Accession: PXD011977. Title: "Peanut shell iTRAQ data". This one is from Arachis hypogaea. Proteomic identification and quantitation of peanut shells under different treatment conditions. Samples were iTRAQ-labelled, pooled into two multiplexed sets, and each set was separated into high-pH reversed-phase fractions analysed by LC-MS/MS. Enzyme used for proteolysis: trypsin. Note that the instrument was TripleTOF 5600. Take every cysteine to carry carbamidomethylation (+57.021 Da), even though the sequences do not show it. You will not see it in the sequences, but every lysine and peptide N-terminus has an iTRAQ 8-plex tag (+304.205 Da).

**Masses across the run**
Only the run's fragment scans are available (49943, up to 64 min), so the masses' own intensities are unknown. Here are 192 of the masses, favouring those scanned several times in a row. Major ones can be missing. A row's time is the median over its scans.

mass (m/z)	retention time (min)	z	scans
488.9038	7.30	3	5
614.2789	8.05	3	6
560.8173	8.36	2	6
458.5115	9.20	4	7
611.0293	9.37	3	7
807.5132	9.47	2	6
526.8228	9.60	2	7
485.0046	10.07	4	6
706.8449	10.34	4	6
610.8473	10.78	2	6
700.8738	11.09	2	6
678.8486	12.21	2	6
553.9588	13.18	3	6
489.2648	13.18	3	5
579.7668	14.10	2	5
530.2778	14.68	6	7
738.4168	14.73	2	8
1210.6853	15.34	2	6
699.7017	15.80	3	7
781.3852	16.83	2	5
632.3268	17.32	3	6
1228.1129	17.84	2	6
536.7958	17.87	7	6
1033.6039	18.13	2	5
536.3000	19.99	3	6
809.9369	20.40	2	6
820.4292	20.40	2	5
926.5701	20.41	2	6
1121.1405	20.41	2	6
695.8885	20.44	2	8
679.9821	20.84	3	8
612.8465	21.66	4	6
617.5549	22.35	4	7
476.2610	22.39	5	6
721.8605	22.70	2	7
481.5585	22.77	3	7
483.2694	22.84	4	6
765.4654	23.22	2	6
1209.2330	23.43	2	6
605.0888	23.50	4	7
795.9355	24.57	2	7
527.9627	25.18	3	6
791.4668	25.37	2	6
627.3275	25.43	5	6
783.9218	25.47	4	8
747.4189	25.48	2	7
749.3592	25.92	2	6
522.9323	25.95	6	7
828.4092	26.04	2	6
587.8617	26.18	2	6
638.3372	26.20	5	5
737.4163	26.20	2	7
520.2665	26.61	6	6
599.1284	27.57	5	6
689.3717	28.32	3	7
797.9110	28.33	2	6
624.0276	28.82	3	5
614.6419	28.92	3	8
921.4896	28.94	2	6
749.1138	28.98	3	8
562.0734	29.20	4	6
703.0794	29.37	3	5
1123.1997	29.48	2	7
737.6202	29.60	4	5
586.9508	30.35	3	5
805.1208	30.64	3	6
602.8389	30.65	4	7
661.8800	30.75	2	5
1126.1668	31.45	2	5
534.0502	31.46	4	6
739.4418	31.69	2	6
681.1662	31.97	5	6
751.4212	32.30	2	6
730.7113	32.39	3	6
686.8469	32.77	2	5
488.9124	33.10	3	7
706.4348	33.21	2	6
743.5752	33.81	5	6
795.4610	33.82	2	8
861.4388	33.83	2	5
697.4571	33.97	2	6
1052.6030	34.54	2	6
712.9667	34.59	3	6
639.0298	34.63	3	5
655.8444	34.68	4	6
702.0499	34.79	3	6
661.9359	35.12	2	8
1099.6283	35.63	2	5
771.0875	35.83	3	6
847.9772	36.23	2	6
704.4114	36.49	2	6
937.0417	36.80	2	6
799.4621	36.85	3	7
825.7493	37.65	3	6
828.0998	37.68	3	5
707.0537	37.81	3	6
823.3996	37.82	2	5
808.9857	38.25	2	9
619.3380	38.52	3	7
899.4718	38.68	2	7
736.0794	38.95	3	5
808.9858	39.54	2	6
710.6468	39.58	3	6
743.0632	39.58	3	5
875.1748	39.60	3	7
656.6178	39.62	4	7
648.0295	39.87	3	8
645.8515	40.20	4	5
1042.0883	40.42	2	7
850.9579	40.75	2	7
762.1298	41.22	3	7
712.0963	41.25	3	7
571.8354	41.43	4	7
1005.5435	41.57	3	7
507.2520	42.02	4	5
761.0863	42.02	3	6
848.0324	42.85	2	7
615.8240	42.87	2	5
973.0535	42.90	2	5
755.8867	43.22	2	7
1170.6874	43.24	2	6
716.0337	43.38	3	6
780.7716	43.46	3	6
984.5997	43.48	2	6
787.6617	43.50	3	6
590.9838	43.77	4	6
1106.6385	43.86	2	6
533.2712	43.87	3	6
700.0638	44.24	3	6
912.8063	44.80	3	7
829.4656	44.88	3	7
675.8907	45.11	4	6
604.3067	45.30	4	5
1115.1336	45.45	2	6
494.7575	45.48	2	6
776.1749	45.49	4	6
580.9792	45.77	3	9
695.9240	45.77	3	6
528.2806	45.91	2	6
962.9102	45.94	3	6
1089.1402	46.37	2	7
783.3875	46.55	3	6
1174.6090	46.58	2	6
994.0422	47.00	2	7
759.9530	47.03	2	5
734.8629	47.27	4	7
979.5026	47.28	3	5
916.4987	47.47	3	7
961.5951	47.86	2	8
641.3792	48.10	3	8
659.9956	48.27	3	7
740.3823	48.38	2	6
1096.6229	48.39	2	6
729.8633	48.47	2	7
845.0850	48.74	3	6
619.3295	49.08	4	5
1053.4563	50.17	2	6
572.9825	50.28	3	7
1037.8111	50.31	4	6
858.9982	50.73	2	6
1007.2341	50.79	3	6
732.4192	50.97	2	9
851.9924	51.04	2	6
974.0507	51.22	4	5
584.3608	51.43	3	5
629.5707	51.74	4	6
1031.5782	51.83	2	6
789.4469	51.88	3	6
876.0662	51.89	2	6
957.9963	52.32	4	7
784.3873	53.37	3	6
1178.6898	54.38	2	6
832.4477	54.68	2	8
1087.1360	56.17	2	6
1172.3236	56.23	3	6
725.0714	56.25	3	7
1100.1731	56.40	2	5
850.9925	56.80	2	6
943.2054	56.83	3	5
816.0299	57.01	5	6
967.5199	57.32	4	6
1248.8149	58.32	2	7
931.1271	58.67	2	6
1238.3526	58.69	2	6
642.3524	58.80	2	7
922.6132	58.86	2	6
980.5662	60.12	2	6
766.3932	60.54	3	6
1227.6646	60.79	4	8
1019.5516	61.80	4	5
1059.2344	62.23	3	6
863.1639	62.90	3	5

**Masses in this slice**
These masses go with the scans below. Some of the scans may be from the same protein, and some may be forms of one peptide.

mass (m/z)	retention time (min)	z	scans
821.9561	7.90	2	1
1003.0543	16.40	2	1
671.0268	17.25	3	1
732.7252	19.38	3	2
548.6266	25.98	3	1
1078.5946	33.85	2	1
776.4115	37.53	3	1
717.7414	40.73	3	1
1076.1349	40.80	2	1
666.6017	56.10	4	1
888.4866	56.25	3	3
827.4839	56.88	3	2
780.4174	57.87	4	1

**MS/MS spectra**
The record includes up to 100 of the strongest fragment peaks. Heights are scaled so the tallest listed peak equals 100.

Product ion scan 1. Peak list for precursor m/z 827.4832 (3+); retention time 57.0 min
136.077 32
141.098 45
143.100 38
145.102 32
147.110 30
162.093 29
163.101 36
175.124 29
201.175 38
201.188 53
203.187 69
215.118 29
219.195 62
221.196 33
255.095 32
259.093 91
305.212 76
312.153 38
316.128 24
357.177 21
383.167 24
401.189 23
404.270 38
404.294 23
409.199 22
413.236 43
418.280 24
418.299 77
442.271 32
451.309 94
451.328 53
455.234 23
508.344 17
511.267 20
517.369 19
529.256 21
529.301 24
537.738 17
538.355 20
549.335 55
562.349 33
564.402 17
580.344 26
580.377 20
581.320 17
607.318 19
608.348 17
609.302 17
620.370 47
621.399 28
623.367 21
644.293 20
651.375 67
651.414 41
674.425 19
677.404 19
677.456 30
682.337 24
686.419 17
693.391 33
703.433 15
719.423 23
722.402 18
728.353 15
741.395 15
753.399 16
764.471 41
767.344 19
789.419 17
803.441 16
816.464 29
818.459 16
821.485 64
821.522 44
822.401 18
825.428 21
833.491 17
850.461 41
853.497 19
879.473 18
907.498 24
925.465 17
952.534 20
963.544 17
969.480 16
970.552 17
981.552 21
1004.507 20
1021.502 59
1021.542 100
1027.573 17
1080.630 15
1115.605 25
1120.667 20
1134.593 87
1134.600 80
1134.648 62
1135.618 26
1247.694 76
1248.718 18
Peak assignments: y4 (764.471); y8 (1120.667); b1 +L (418.299); b2 +M (549.335); b3 +A (620.370); b5 +TE (850.461); b6 +G (907.498); b7 +N (1021.542); b8 +L (1134.600); b9 +I (1247.694); y2-H2O (562.349); b7-NH3 (1004.507); precursor-H2O^3 (821.485); ADIG internal (357.177); ILAD internal (413.236); tag ion (305.212)
Hits:
1. LMATEGNLILADIGLAEK (0.99)
Source protein: Phospholipid/glycerol acyltransferase domain-containing protein (Ahy_A08g037470, A0A445BQW1)

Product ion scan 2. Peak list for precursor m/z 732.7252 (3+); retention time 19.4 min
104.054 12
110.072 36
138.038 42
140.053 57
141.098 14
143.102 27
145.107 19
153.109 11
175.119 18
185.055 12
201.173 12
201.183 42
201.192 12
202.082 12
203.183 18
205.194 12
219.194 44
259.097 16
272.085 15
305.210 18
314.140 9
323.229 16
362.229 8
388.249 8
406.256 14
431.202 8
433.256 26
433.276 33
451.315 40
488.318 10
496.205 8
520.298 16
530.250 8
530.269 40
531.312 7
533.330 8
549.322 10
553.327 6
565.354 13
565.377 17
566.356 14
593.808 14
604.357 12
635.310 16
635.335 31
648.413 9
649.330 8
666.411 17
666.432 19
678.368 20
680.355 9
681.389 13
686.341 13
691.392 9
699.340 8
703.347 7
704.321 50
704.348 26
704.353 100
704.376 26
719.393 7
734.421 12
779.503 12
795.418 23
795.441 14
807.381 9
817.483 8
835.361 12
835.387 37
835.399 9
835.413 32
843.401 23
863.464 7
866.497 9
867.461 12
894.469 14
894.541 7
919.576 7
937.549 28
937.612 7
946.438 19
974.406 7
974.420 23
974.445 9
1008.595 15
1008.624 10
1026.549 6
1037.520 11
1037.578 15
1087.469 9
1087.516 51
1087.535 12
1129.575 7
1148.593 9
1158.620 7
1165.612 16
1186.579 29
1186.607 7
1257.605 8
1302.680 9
Peak assignments: y1 +R (175.119); y4 +TLV (488.318); y7 +VTE (817.483); y9 +GY (1037.578); y10 +Q (1165.612); y11 +H (1302.680); b1 +T (406.256); b2 +F (553.327); b3 +Q (681.389); b4 +N (795.441); y10-NH3 (1148.593); imm. H (110.072); tag ion (305.210)
Hits:
1. TFQNVHQGYVTETLVR (0.90)
Source protein: CRAL-TRIO domain-containing protein (Ahy_B04g069686, A0A444ZDA0)

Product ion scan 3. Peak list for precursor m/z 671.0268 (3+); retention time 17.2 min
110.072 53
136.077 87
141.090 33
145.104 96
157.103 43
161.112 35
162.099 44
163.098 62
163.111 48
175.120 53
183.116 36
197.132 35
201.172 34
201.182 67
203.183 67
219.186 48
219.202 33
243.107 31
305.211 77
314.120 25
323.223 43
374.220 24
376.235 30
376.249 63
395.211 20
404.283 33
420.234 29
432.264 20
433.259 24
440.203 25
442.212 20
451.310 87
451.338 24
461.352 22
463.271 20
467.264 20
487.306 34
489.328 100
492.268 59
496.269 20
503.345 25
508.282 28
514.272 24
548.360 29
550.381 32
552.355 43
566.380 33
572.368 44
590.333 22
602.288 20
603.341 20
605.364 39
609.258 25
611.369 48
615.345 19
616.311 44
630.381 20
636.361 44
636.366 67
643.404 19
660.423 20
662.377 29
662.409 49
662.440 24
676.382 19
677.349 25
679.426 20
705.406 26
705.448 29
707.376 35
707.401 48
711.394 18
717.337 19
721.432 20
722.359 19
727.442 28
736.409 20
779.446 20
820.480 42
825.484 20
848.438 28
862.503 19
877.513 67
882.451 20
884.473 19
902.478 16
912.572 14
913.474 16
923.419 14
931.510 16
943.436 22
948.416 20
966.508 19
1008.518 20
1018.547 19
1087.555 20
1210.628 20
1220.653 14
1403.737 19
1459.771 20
Peak assignments: y1 +K (451.310); y3 +PN (662.409); b1 +A (376.249); b2 +I (489.328); b3 +M(ox) (636.366); b4 +A (707.401); b5 +I (820.480); b6 +G (877.513); b9 +VDE (1220.653); y5-H2O (902.478); b3-CH4SO (572.368); b4-CH4SO (643.404); b7-CH4SO (912.572); tag ion (305.211)
Hits:
1. AIM(ox)AIGVDEEPNK (0.99)
Source protein: D-3-phosphoglycerate dehydrogenase (Ahy_B04g068939, A0A444ZB77)

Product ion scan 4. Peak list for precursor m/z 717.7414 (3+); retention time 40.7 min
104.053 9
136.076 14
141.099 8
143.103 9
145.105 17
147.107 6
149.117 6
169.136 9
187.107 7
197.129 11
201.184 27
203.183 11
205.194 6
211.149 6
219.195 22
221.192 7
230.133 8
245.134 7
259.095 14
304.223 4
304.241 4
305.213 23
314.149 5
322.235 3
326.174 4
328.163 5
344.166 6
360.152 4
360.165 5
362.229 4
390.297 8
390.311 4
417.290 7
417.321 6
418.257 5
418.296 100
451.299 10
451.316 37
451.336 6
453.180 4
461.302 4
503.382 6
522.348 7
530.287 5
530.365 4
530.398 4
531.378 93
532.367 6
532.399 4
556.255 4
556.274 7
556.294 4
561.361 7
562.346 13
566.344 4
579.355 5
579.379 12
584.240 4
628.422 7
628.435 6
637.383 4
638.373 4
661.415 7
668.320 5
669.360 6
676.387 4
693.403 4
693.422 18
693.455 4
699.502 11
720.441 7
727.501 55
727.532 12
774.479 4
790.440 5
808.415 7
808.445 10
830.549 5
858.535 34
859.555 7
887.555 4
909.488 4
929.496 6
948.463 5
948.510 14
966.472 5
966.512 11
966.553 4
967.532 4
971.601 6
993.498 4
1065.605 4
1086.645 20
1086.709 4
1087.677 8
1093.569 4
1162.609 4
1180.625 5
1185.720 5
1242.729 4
Peak assignments: y1 +K (451.316); y2 +Q (579.379); y3 +N (693.422); y4 +N(deam) (808.445); y5 +T (909.488); y6 +G (966.512); y7 +V (1065.605); y8 +D (1180.625); b1 +I (418.296); b2 +L (531.378); b3 +P (628.435); b4 +V (727.501); b5 +M (858.535); b7 +LD (1086.645); b8 +V (1185.720); b9 +G (1242.729); y2-H2O (561.361); y2-NH3 (562.346); y3-NH3 (676.387); y6-H2O (948.510); y8-H2O (1162.609); a1 (390.297); a2 (503.382); a4 (699.502); a5 (830.549); PV internal (197.129); imm. M (104.053); tag ion (305.213)
Hits:
1. ILPVMLDVGTN(deam)NQK (0.98)
Source protein: Malic enzyme (Ahy_B02g058031, A0A445ADN6)

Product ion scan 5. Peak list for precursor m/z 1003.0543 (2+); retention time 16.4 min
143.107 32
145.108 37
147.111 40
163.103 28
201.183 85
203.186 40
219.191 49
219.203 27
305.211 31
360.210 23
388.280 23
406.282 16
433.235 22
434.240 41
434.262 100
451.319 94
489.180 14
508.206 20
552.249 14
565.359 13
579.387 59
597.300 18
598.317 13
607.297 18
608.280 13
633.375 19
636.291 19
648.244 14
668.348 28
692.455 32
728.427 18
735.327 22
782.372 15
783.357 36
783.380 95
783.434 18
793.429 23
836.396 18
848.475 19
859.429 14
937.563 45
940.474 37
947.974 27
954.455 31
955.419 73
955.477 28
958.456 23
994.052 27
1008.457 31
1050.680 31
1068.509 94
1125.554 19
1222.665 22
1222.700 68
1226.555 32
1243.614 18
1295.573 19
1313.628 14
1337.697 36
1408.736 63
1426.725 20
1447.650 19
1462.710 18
Peak assignments: y1 +K (451.319); y2 +Q (579.387); y3 +L (692.455); y6 +GTS (937.563); y9 +GDI (1222.700); y10 +D (1337.697); y11 +A (1408.736); b1 +E (434.262); b3 +YA (668.348); b4 +D (783.380); b6 +GD (955.419); b7 +I (1068.509); b8 +G (1125.554); b10 +TS (1313.628); b11 +L (1426.725); precursor-H2O^2 (994.052); tag ion (305.211)
Hits:
1. EYADGDIGTSLQK (0.99)
Source protein: protein-serine/threonine phosphatase (Ahy_B10g104625, A0A444X5Z3)

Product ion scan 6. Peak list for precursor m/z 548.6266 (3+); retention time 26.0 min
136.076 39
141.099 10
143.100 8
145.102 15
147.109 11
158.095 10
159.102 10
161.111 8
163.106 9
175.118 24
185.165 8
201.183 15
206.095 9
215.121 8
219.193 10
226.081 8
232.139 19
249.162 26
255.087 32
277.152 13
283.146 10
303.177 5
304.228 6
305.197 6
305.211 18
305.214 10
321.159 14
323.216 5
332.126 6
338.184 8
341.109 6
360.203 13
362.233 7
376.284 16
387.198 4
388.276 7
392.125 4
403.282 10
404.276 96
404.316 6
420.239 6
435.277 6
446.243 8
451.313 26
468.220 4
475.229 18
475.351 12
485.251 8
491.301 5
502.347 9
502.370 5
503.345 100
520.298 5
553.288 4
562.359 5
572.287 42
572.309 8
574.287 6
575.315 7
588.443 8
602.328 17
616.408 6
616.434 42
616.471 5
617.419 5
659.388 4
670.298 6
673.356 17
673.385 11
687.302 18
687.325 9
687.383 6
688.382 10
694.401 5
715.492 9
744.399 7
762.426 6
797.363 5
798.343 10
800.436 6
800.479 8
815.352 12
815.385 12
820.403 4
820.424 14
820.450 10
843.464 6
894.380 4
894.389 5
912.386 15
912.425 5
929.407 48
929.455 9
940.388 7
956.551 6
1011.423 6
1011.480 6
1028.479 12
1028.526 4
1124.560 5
Peak assignments: y1 +R (175.118); y2 +Y (338.184); y3 +F (485.251); y4 +S (572.287); y5 +D (687.302); y6 +Q (815.352); y7 +N (929.407); y8 +V (1028.479); b1 +V (404.276); b2 +V (503.345); b3 +L (616.434); b4 +V (715.492); y1-NH3 (158.095); y2-NH3 (321.159); y3-NH3 (468.220); y6-H2O (797.363); y6-NH3 (798.343); y7-NH3 (912.386); a1 (376.284); a2 (475.351); a3 (588.443); imm. Y (136.076); tag ion (305.211)
Hits:
1. VVLVNQDSFYR (0.99)
Source protein: a variant or close relative of Uridine kinase (Ahy_B01g052006, A0A445ANC7)

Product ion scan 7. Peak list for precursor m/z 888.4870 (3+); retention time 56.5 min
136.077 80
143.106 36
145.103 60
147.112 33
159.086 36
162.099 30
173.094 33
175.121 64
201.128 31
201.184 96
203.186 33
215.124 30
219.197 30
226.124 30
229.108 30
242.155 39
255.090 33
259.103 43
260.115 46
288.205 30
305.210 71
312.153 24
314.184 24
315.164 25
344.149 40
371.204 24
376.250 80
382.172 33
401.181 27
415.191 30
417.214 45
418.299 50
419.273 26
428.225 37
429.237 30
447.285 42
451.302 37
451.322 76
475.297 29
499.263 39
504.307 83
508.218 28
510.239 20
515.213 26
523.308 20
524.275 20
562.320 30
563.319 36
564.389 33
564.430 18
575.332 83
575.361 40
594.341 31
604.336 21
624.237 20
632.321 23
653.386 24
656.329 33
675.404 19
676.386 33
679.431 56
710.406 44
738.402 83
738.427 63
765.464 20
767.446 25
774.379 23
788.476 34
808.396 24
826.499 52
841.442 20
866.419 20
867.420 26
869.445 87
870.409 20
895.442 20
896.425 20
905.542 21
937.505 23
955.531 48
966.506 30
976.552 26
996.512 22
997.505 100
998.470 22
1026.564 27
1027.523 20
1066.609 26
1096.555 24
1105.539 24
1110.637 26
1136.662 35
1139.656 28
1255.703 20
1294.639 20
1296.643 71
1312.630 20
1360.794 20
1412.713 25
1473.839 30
Peak assignments: y1 +K (451.322); y3 +DI (679.431); y4 +F (826.499); y5 +E (955.531); y6 +A (1026.564); y7 +L (1139.656); b1 +A (376.250); b2 +Q (504.307); b4 +AY (738.402); b5 +M (869.445); b6 +Q (997.505); b9 +LAD (1296.643); imm. Y (136.077); tag ion (305.210)
Hits:
1. AQAYMQLADLDLAEFDIK (0.99)
Source protein: peptidylprolyl isomerase (Ahy_A04g019835, A0A445DGU8)

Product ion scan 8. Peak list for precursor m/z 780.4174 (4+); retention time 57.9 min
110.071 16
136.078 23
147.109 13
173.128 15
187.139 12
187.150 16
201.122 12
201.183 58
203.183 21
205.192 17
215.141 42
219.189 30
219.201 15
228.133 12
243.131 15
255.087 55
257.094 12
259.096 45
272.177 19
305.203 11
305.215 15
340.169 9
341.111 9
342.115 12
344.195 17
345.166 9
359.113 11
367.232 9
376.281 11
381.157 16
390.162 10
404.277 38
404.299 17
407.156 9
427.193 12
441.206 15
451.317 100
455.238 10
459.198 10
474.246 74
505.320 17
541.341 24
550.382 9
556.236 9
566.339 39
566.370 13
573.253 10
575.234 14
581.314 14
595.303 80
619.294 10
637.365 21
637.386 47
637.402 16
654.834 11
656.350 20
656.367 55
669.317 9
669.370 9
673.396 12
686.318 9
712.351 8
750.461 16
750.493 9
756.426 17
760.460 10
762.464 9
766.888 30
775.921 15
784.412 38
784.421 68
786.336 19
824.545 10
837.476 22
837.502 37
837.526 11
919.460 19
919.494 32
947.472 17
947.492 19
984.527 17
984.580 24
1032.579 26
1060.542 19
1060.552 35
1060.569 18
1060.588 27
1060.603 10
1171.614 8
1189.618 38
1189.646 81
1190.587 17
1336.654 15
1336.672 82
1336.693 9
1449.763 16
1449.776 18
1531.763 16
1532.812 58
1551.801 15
Peak assignments: y1 +K (451.317); y2 +D (566.339); y3 +A (637.386); y4 +L (750.461); y5 +S (837.502); y6 +F (984.580); b1 +V (404.277); b2 +H (541.341); b3 +D (656.367); b4 +Q (784.421); b5 +Y (947.492); b5^2 (474.246); b6 +L (1060.569); b7 +E (1189.618); b7^2 (595.303); b8 +F (1336.693); b9 +I (1449.763); b10^2 +T (775.921); y11-NH3 (1551.801); b7-H2O (1171.614); b10-H2O (1532.812); a1 (376.281); a4 (756.426); a5 (919.494); a6 (1032.579); DQY internal (407.156); imm. H (110.071); imm. Y (136.078); tag ion (305.215)
Hits:
1. VHDQYLEFITLEDNLFSLADK (0.99)
Source protein: SEC1 family transport protein SLY1 (Ahy_B03g062164, A0A444ZT86)

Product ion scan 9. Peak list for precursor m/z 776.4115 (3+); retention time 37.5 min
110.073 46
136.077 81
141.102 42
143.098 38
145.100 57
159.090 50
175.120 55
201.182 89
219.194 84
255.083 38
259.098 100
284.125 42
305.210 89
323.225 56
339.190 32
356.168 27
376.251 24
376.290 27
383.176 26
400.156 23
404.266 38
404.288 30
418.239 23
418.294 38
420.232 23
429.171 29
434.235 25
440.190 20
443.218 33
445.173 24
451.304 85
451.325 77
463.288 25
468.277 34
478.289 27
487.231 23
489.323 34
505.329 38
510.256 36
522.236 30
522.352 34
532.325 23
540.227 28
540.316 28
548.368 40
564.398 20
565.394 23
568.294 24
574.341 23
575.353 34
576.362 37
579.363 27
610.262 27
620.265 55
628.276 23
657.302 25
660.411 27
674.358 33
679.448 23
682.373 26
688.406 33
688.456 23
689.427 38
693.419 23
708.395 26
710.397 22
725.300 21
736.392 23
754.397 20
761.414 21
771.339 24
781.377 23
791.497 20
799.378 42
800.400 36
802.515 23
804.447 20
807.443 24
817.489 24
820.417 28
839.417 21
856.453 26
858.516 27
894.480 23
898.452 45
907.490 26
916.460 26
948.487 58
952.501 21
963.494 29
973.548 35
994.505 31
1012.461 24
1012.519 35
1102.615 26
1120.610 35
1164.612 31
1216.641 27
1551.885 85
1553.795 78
Peak assignments: y1 +R (175.120); y4 +SVG (418.239); y7 +SFM(ox) (799.378); y8 +V (898.452); b1 +V (404.288); b3 +GN (575.353); b7 (973.548); b8 +E (1102.615); b9 +N (1216.641); y7-H2O (781.377); y9-H2O (994.505); a1 (376.290)
Hits:
1. VGNILGDENVNVSFM(ox)SVGR (0.90)
Source protein: D-3-phosphoglycerate dehydrogenase (Ahy_B04g068939, A0A444ZB77)

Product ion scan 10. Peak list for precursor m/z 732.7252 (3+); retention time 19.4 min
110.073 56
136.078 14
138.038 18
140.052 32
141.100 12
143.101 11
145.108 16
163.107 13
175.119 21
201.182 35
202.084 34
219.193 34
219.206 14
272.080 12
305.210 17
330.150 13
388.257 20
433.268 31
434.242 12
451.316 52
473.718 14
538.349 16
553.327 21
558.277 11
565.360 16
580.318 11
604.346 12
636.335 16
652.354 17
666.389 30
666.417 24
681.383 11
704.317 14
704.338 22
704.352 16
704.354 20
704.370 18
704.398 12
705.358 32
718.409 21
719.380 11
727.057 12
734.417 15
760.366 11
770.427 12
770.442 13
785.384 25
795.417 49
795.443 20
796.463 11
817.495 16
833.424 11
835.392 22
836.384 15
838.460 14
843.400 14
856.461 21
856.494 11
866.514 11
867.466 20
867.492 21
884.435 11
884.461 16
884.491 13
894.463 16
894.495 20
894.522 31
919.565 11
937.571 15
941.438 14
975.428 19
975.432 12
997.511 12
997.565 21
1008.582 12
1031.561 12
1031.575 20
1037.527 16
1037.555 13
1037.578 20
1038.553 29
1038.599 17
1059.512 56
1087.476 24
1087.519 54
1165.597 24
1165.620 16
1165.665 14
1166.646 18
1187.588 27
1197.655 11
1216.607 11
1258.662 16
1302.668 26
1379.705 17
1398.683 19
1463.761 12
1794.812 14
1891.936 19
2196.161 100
Same precursor as scan 2 and at about the same time. Shared peaks include scan 2's b2, b3, b4, y1, y9, y10 and y11.
Peak assignments: y1 +R (175.119); y6 (718.409); y9 +GYV (1037.555); y10 +Q (1165.620); y11 +H (1302.668); b2 +TF (553.327); b3 +Q (681.383); b4 +N (795.443); b5 +V (894.495); b6 +H (1031.561); b7^2 +Q (580.318); b9 +GY (1379.705); precursor-NH3^3 (727.057); precursor (2196.161); imm. H (110.073); imm. Y (136.078); tag ion (305.210)
Hits:
1. TFQNVHQGYVTETLVR (0.90)
Source protein: CRAL-TRIO domain-containing protein (Ahy_B04g069686, A0A444ZDA0)

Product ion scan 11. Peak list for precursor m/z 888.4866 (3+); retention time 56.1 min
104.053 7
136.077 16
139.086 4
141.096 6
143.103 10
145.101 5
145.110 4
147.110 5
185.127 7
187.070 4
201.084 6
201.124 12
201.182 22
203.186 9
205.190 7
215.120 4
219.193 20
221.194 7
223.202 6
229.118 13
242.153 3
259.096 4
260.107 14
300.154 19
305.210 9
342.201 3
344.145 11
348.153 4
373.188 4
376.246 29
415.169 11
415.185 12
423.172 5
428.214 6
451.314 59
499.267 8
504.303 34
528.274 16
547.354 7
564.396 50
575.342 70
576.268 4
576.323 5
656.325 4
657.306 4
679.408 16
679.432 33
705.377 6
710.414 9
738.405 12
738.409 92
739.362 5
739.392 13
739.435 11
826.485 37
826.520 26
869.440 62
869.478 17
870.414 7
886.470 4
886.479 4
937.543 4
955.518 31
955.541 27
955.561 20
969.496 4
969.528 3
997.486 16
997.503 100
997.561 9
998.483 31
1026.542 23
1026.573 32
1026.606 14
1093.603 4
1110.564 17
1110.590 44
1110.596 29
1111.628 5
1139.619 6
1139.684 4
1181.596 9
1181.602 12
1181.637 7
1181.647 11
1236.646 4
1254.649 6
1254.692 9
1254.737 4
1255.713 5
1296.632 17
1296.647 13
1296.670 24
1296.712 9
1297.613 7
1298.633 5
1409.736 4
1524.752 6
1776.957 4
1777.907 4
The same precursor as scan 7 and at about the same time. Recurring here: scan 7's b5, b6, b9, y1, y3, y4, y5 and y6.
Peak assignments: y1 +K (451.314); y2 +I (564.396); y3 +D (679.432); y4 +F (826.485); y5 +E (955.541); y6 +A (1026.573); y7 +L (1139.684); y8 +D (1254.692); b1 +A (376.246); b2 +Q (504.303); b3 +A (575.342); b4 +Y (738.409); b5 +M (869.440); b6 +Q (997.503); b7 +L (1110.590); b8 +A (1181.637); b9 +D (1296.647); b10 +L (1409.736); b11 +D (1524.752); y5-H2O (937.543); y13-H2O (1776.957); a3 (547.354); a4 (710.414); LA internal (185.127); AD internal (187.070); AE internal (201.084); DL-CO internal (201.124); DL internal (229.118); MQ internal (260.107); LAD internal (300.154); LDL internal (342.201); DLD internal (344.145); AEF internal (348.153); MQL internal (373.188); QLAD internal (428.214); imm. M (104.053); imm. Y (136.077); tag ion (305.210)
Hits:
1. AQAYMQLADLDLAEFDIK (0.99)
Source protein: peptidylprolyl isomerase (Ahy_A04g019835, A0A445DGU8)

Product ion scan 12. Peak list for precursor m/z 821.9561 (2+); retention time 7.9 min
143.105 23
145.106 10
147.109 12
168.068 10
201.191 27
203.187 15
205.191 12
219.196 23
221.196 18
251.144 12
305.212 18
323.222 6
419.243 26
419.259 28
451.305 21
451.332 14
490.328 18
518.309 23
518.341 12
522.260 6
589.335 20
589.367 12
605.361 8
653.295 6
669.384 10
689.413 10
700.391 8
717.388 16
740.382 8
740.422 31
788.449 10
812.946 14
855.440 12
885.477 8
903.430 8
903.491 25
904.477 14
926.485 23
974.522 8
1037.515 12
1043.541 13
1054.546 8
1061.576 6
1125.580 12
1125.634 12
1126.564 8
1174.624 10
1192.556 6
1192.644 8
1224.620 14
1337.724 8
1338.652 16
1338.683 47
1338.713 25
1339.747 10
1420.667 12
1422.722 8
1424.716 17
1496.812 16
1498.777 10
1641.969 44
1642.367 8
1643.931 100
Peak assignments: y3 +SMK (669.384); y4 +A (740.422); y5 +D (855.440); y6 +A (926.485); y7 +Q (1054.546); y8 +A (1125.580); b1 +N (419.259); b3 +VA (589.367); b5 +QA (788.449); b6 +D (903.491); b7 +A (974.522); y7-NH3 (1037.515); b4-NH3 (700.391); b6-H2O (885.477); b8-H2O (1043.541); a2 (490.328); precursor-H2O^2 (812.946); tag ion (305.212)
Hits:
1. NVAQADASMK (0.99)
Source protein: D-3-phosphoglycerate dehydrogenase (Ahy_B04g068939, A0A444ZB77)

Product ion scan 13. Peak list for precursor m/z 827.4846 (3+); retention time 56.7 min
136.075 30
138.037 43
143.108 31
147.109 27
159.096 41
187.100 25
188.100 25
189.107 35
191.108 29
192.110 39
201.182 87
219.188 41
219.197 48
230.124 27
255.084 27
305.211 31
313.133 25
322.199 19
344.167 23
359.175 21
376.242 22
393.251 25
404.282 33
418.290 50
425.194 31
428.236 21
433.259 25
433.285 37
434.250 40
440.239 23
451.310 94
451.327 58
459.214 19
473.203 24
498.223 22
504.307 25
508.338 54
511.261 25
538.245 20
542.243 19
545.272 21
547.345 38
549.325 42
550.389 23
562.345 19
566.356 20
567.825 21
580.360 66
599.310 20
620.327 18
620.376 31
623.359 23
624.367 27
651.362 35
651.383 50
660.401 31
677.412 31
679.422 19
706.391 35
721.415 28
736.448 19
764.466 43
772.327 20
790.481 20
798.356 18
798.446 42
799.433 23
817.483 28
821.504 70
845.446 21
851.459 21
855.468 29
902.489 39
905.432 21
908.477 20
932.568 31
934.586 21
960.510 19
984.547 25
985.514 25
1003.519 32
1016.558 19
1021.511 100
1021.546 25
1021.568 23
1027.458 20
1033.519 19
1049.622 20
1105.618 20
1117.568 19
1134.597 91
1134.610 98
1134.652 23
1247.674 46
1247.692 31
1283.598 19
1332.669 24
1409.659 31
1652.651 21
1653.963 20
The same precursor as scan 1 and at about the same time. Recurring here: scan 1's b1, b3, b7, b8 and b9.
Peak assignments: y1 +K (451.310); y2 +E (580.360); y5 +GLA (821.504); y6 +I (934.586); y7 +D (1049.622); b1 +L (418.290); b3 +MA (620.376); b4 +T (721.415); b7 +EGN (1021.546); b8 +L (1134.610); b9 +I (1247.692); y2-H2O (562.345); b7-H2O (1003.519); b8-NH3 (1117.568); tag ion (305.211)
Hits:
1. LMATEGNLILADIGLAEK (0.99)
Source protein: Phospholipid/glycerol acyltransferase domain-containing protein (Ahy_A08g037470, A0A445BQW1)

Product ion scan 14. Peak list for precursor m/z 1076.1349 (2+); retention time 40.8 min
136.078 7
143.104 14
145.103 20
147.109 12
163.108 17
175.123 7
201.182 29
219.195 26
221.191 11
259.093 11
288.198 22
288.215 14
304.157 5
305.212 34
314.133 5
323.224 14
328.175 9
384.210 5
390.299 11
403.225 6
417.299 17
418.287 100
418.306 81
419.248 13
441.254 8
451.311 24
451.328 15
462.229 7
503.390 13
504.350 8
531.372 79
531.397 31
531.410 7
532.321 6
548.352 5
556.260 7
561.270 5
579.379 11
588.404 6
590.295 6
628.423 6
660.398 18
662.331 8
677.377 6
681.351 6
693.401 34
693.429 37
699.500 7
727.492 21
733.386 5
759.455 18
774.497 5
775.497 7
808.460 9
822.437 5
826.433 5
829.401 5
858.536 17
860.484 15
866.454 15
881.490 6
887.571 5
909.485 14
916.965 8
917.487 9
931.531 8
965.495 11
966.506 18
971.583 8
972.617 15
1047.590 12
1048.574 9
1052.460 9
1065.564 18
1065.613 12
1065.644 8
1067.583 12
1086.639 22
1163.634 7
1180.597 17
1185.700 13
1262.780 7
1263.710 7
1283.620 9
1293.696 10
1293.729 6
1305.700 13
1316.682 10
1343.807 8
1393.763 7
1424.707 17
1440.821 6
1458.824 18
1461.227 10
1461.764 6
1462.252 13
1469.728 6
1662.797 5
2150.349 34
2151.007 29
Same neutral mass as scan 4, at another charge and at about the same time. Shared peaks include that scan's b7, b8, y1, y2, y3, y4, y5 and y6.
Peak assignments: y1 +K (451.311); y2 +Q (579.379); y3 +N (693.429); y4 +N(deam) (808.460); y5 +T (909.485); y6 +G (966.506); y7 +V (1065.564); y8 +D (1180.597); y9 +L (1293.696); y10 +M (1424.707); b1 +I (418.287); b2 +L (531.372); b3 +P (628.423); b4 +V (727.492); b5 +M (858.536); b7 +LD (1086.639); b8 +V (1185.700); b10 +GT (1343.807); b11 +N(deam) (1458.824); y7-H2O (1047.590); y7-NH3 (1048.574); b11-H2O (1440.821); a1 (390.299); a2 (503.390); a4 (699.500); precursor-NH3^2 (1067.583); tag ion (305.212)
Hits:
1. ILPVMLDVGTN(deam)NQK (0.85)
2. none of these (0.15)
Source protein: Malic enzyme (Ahy_B02g058031, A0A445ADN6)

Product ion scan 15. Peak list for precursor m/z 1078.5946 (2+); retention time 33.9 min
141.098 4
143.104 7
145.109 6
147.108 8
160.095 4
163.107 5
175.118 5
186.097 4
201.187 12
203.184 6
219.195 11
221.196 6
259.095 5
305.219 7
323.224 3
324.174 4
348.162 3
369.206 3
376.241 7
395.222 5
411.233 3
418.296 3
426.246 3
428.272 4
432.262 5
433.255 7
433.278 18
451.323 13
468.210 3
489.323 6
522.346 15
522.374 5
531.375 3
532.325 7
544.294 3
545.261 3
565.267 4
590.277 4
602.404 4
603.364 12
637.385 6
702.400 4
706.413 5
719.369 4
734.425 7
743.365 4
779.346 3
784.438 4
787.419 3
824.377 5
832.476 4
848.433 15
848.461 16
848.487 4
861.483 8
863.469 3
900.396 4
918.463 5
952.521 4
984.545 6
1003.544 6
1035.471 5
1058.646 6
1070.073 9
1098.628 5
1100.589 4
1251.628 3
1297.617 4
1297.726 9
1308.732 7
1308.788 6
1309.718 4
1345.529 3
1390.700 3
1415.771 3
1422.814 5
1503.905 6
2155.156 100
Peak assignments: y1 +K (451.323); y2 +A (522.346); y3 +D (637.385); y4 +F (784.438); y7 +NTV (1098.628); y9 +PI (1308.732); y10 +N (1422.814); b1 +Q (433.278); b4 +VAM (734.425); b5 +N (848.461); precursor-NH3^2 (1070.073)
Hits:
1. QVAMNPINTVFDAK (0.99)
Source protein: Heat shock cognate 70 kDa protein (Ahy_A04g017187, A0A445DA98)

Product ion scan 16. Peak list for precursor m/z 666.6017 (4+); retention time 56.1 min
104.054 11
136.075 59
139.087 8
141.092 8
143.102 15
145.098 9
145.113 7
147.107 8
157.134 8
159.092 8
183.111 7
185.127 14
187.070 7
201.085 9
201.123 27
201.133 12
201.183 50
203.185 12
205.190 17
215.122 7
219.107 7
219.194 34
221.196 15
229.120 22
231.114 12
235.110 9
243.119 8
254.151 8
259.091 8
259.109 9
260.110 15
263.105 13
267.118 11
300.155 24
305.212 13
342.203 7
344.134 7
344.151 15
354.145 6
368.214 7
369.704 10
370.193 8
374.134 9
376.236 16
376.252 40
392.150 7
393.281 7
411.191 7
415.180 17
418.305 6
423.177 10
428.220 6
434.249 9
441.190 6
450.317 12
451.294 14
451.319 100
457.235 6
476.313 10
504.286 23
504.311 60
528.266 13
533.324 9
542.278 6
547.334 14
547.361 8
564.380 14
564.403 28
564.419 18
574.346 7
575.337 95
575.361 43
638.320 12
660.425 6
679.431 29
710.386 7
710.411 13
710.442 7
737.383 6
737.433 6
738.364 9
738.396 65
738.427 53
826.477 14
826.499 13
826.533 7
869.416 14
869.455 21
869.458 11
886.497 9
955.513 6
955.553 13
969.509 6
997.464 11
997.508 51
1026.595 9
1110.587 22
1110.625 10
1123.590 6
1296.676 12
The same neutral mass as scan 11, at another charge and at about the same time. Shared peaks include that scan's b7, b9, y1, y2, y3, y4, y5 and y6.
Peak assignments: y1 +K (451.319); y2 +I (564.403); y3 +D (679.431); y4 +F (826.499); y5 +E (955.553); y6 +A (1026.595); b1 +A (376.252); b2 +Q (504.311); b3 +A (575.337); b4 +Y (738.396); b5 +M (869.455); b6 +Q (997.508); b7 +L (1110.587); b9 +AD (1296.676); a2 (476.313); a3 (547.361); a4 (710.411); a6 (969.509); LAD internal (300.155); LDL internal (342.203); ADLD internal (415.180); imm. M (104.054); imm. Y (136.075); tag ion (305.212)
Hits:
1. AQAYMQLADLDLAEFDIK (0.99)
Source protein: peptidylprolyl isomerase (Ahy_A04g019835, A0A445DGU8)

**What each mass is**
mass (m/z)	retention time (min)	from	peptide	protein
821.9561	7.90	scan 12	NVAQADASMK	D-3-phosphoglycerate dehydrogenase (A0A444ZB77)
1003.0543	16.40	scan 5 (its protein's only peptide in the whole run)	EYADGDIGTSLQK	protein-serine/threonine phosphatase (A0A444X5Z3) (rests on one peptide)
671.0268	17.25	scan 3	AIM(ox)AIGVDEEPNK	D-3-phosphoglycerate dehydrogenase (A0A444ZB77)
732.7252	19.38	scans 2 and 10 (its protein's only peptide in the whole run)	TFQNVHQGYVTETLVR	CRAL-TRIO domain-containing protein (A0A444ZDA0) (rests on one peptide)
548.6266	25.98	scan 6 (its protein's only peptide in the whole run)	VVLVNQDSFYR	a variant or close relative of Uridine kinase (A0A445ANC7) (rests on one peptide)
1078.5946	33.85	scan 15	QVAMNPINTVFDAK	Heat shock cognate 70 kDa protein (A0A445DA98)
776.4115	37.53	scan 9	VGNILGDENVNVSFM(ox)SVGR	D-3-phosphoglycerate dehydrogenase (A0A444ZB77)
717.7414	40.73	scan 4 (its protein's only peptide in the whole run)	ILPVMLDVGTN(deam)NQK	Malic enzyme (A0A445ADN6) (rests on one peptide)
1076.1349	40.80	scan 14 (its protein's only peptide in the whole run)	ILPVMLDVGTN(deam)NQK	Malic enzyme (A0A445ADN6) (rests on one peptide)
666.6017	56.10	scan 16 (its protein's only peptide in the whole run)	AQAYMQLADLDLAEFDIK	peptidylprolyl isomerase (A0A445DGU8) (rests on one peptide)
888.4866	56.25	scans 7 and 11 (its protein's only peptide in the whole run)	AQAYMQLADLDLAEFDIK	peptidylprolyl isomerase (A0A445DGU8) (rests on one peptide)
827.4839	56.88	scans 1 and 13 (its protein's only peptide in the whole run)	LMATEGNLILADIGLAEK	Phospholipid/glycerol acyltransferase domain-containing protein (A0A445BQW1) (rests on one peptide)
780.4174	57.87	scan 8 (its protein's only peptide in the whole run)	VHDQYLEFITLEDNLFSLADK	SEC1 family transport protein SLY1 (A0A444ZT86) (rests on one peptide)

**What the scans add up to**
- Scans 3, 9 and 12: 3 peptides of D-3-phosphoglycerate dehydrogenase (Ahy_B04g068939, A0A444ZB77). These scans cover residues 201-210, 572-590 and 597-609 of its 629 residues.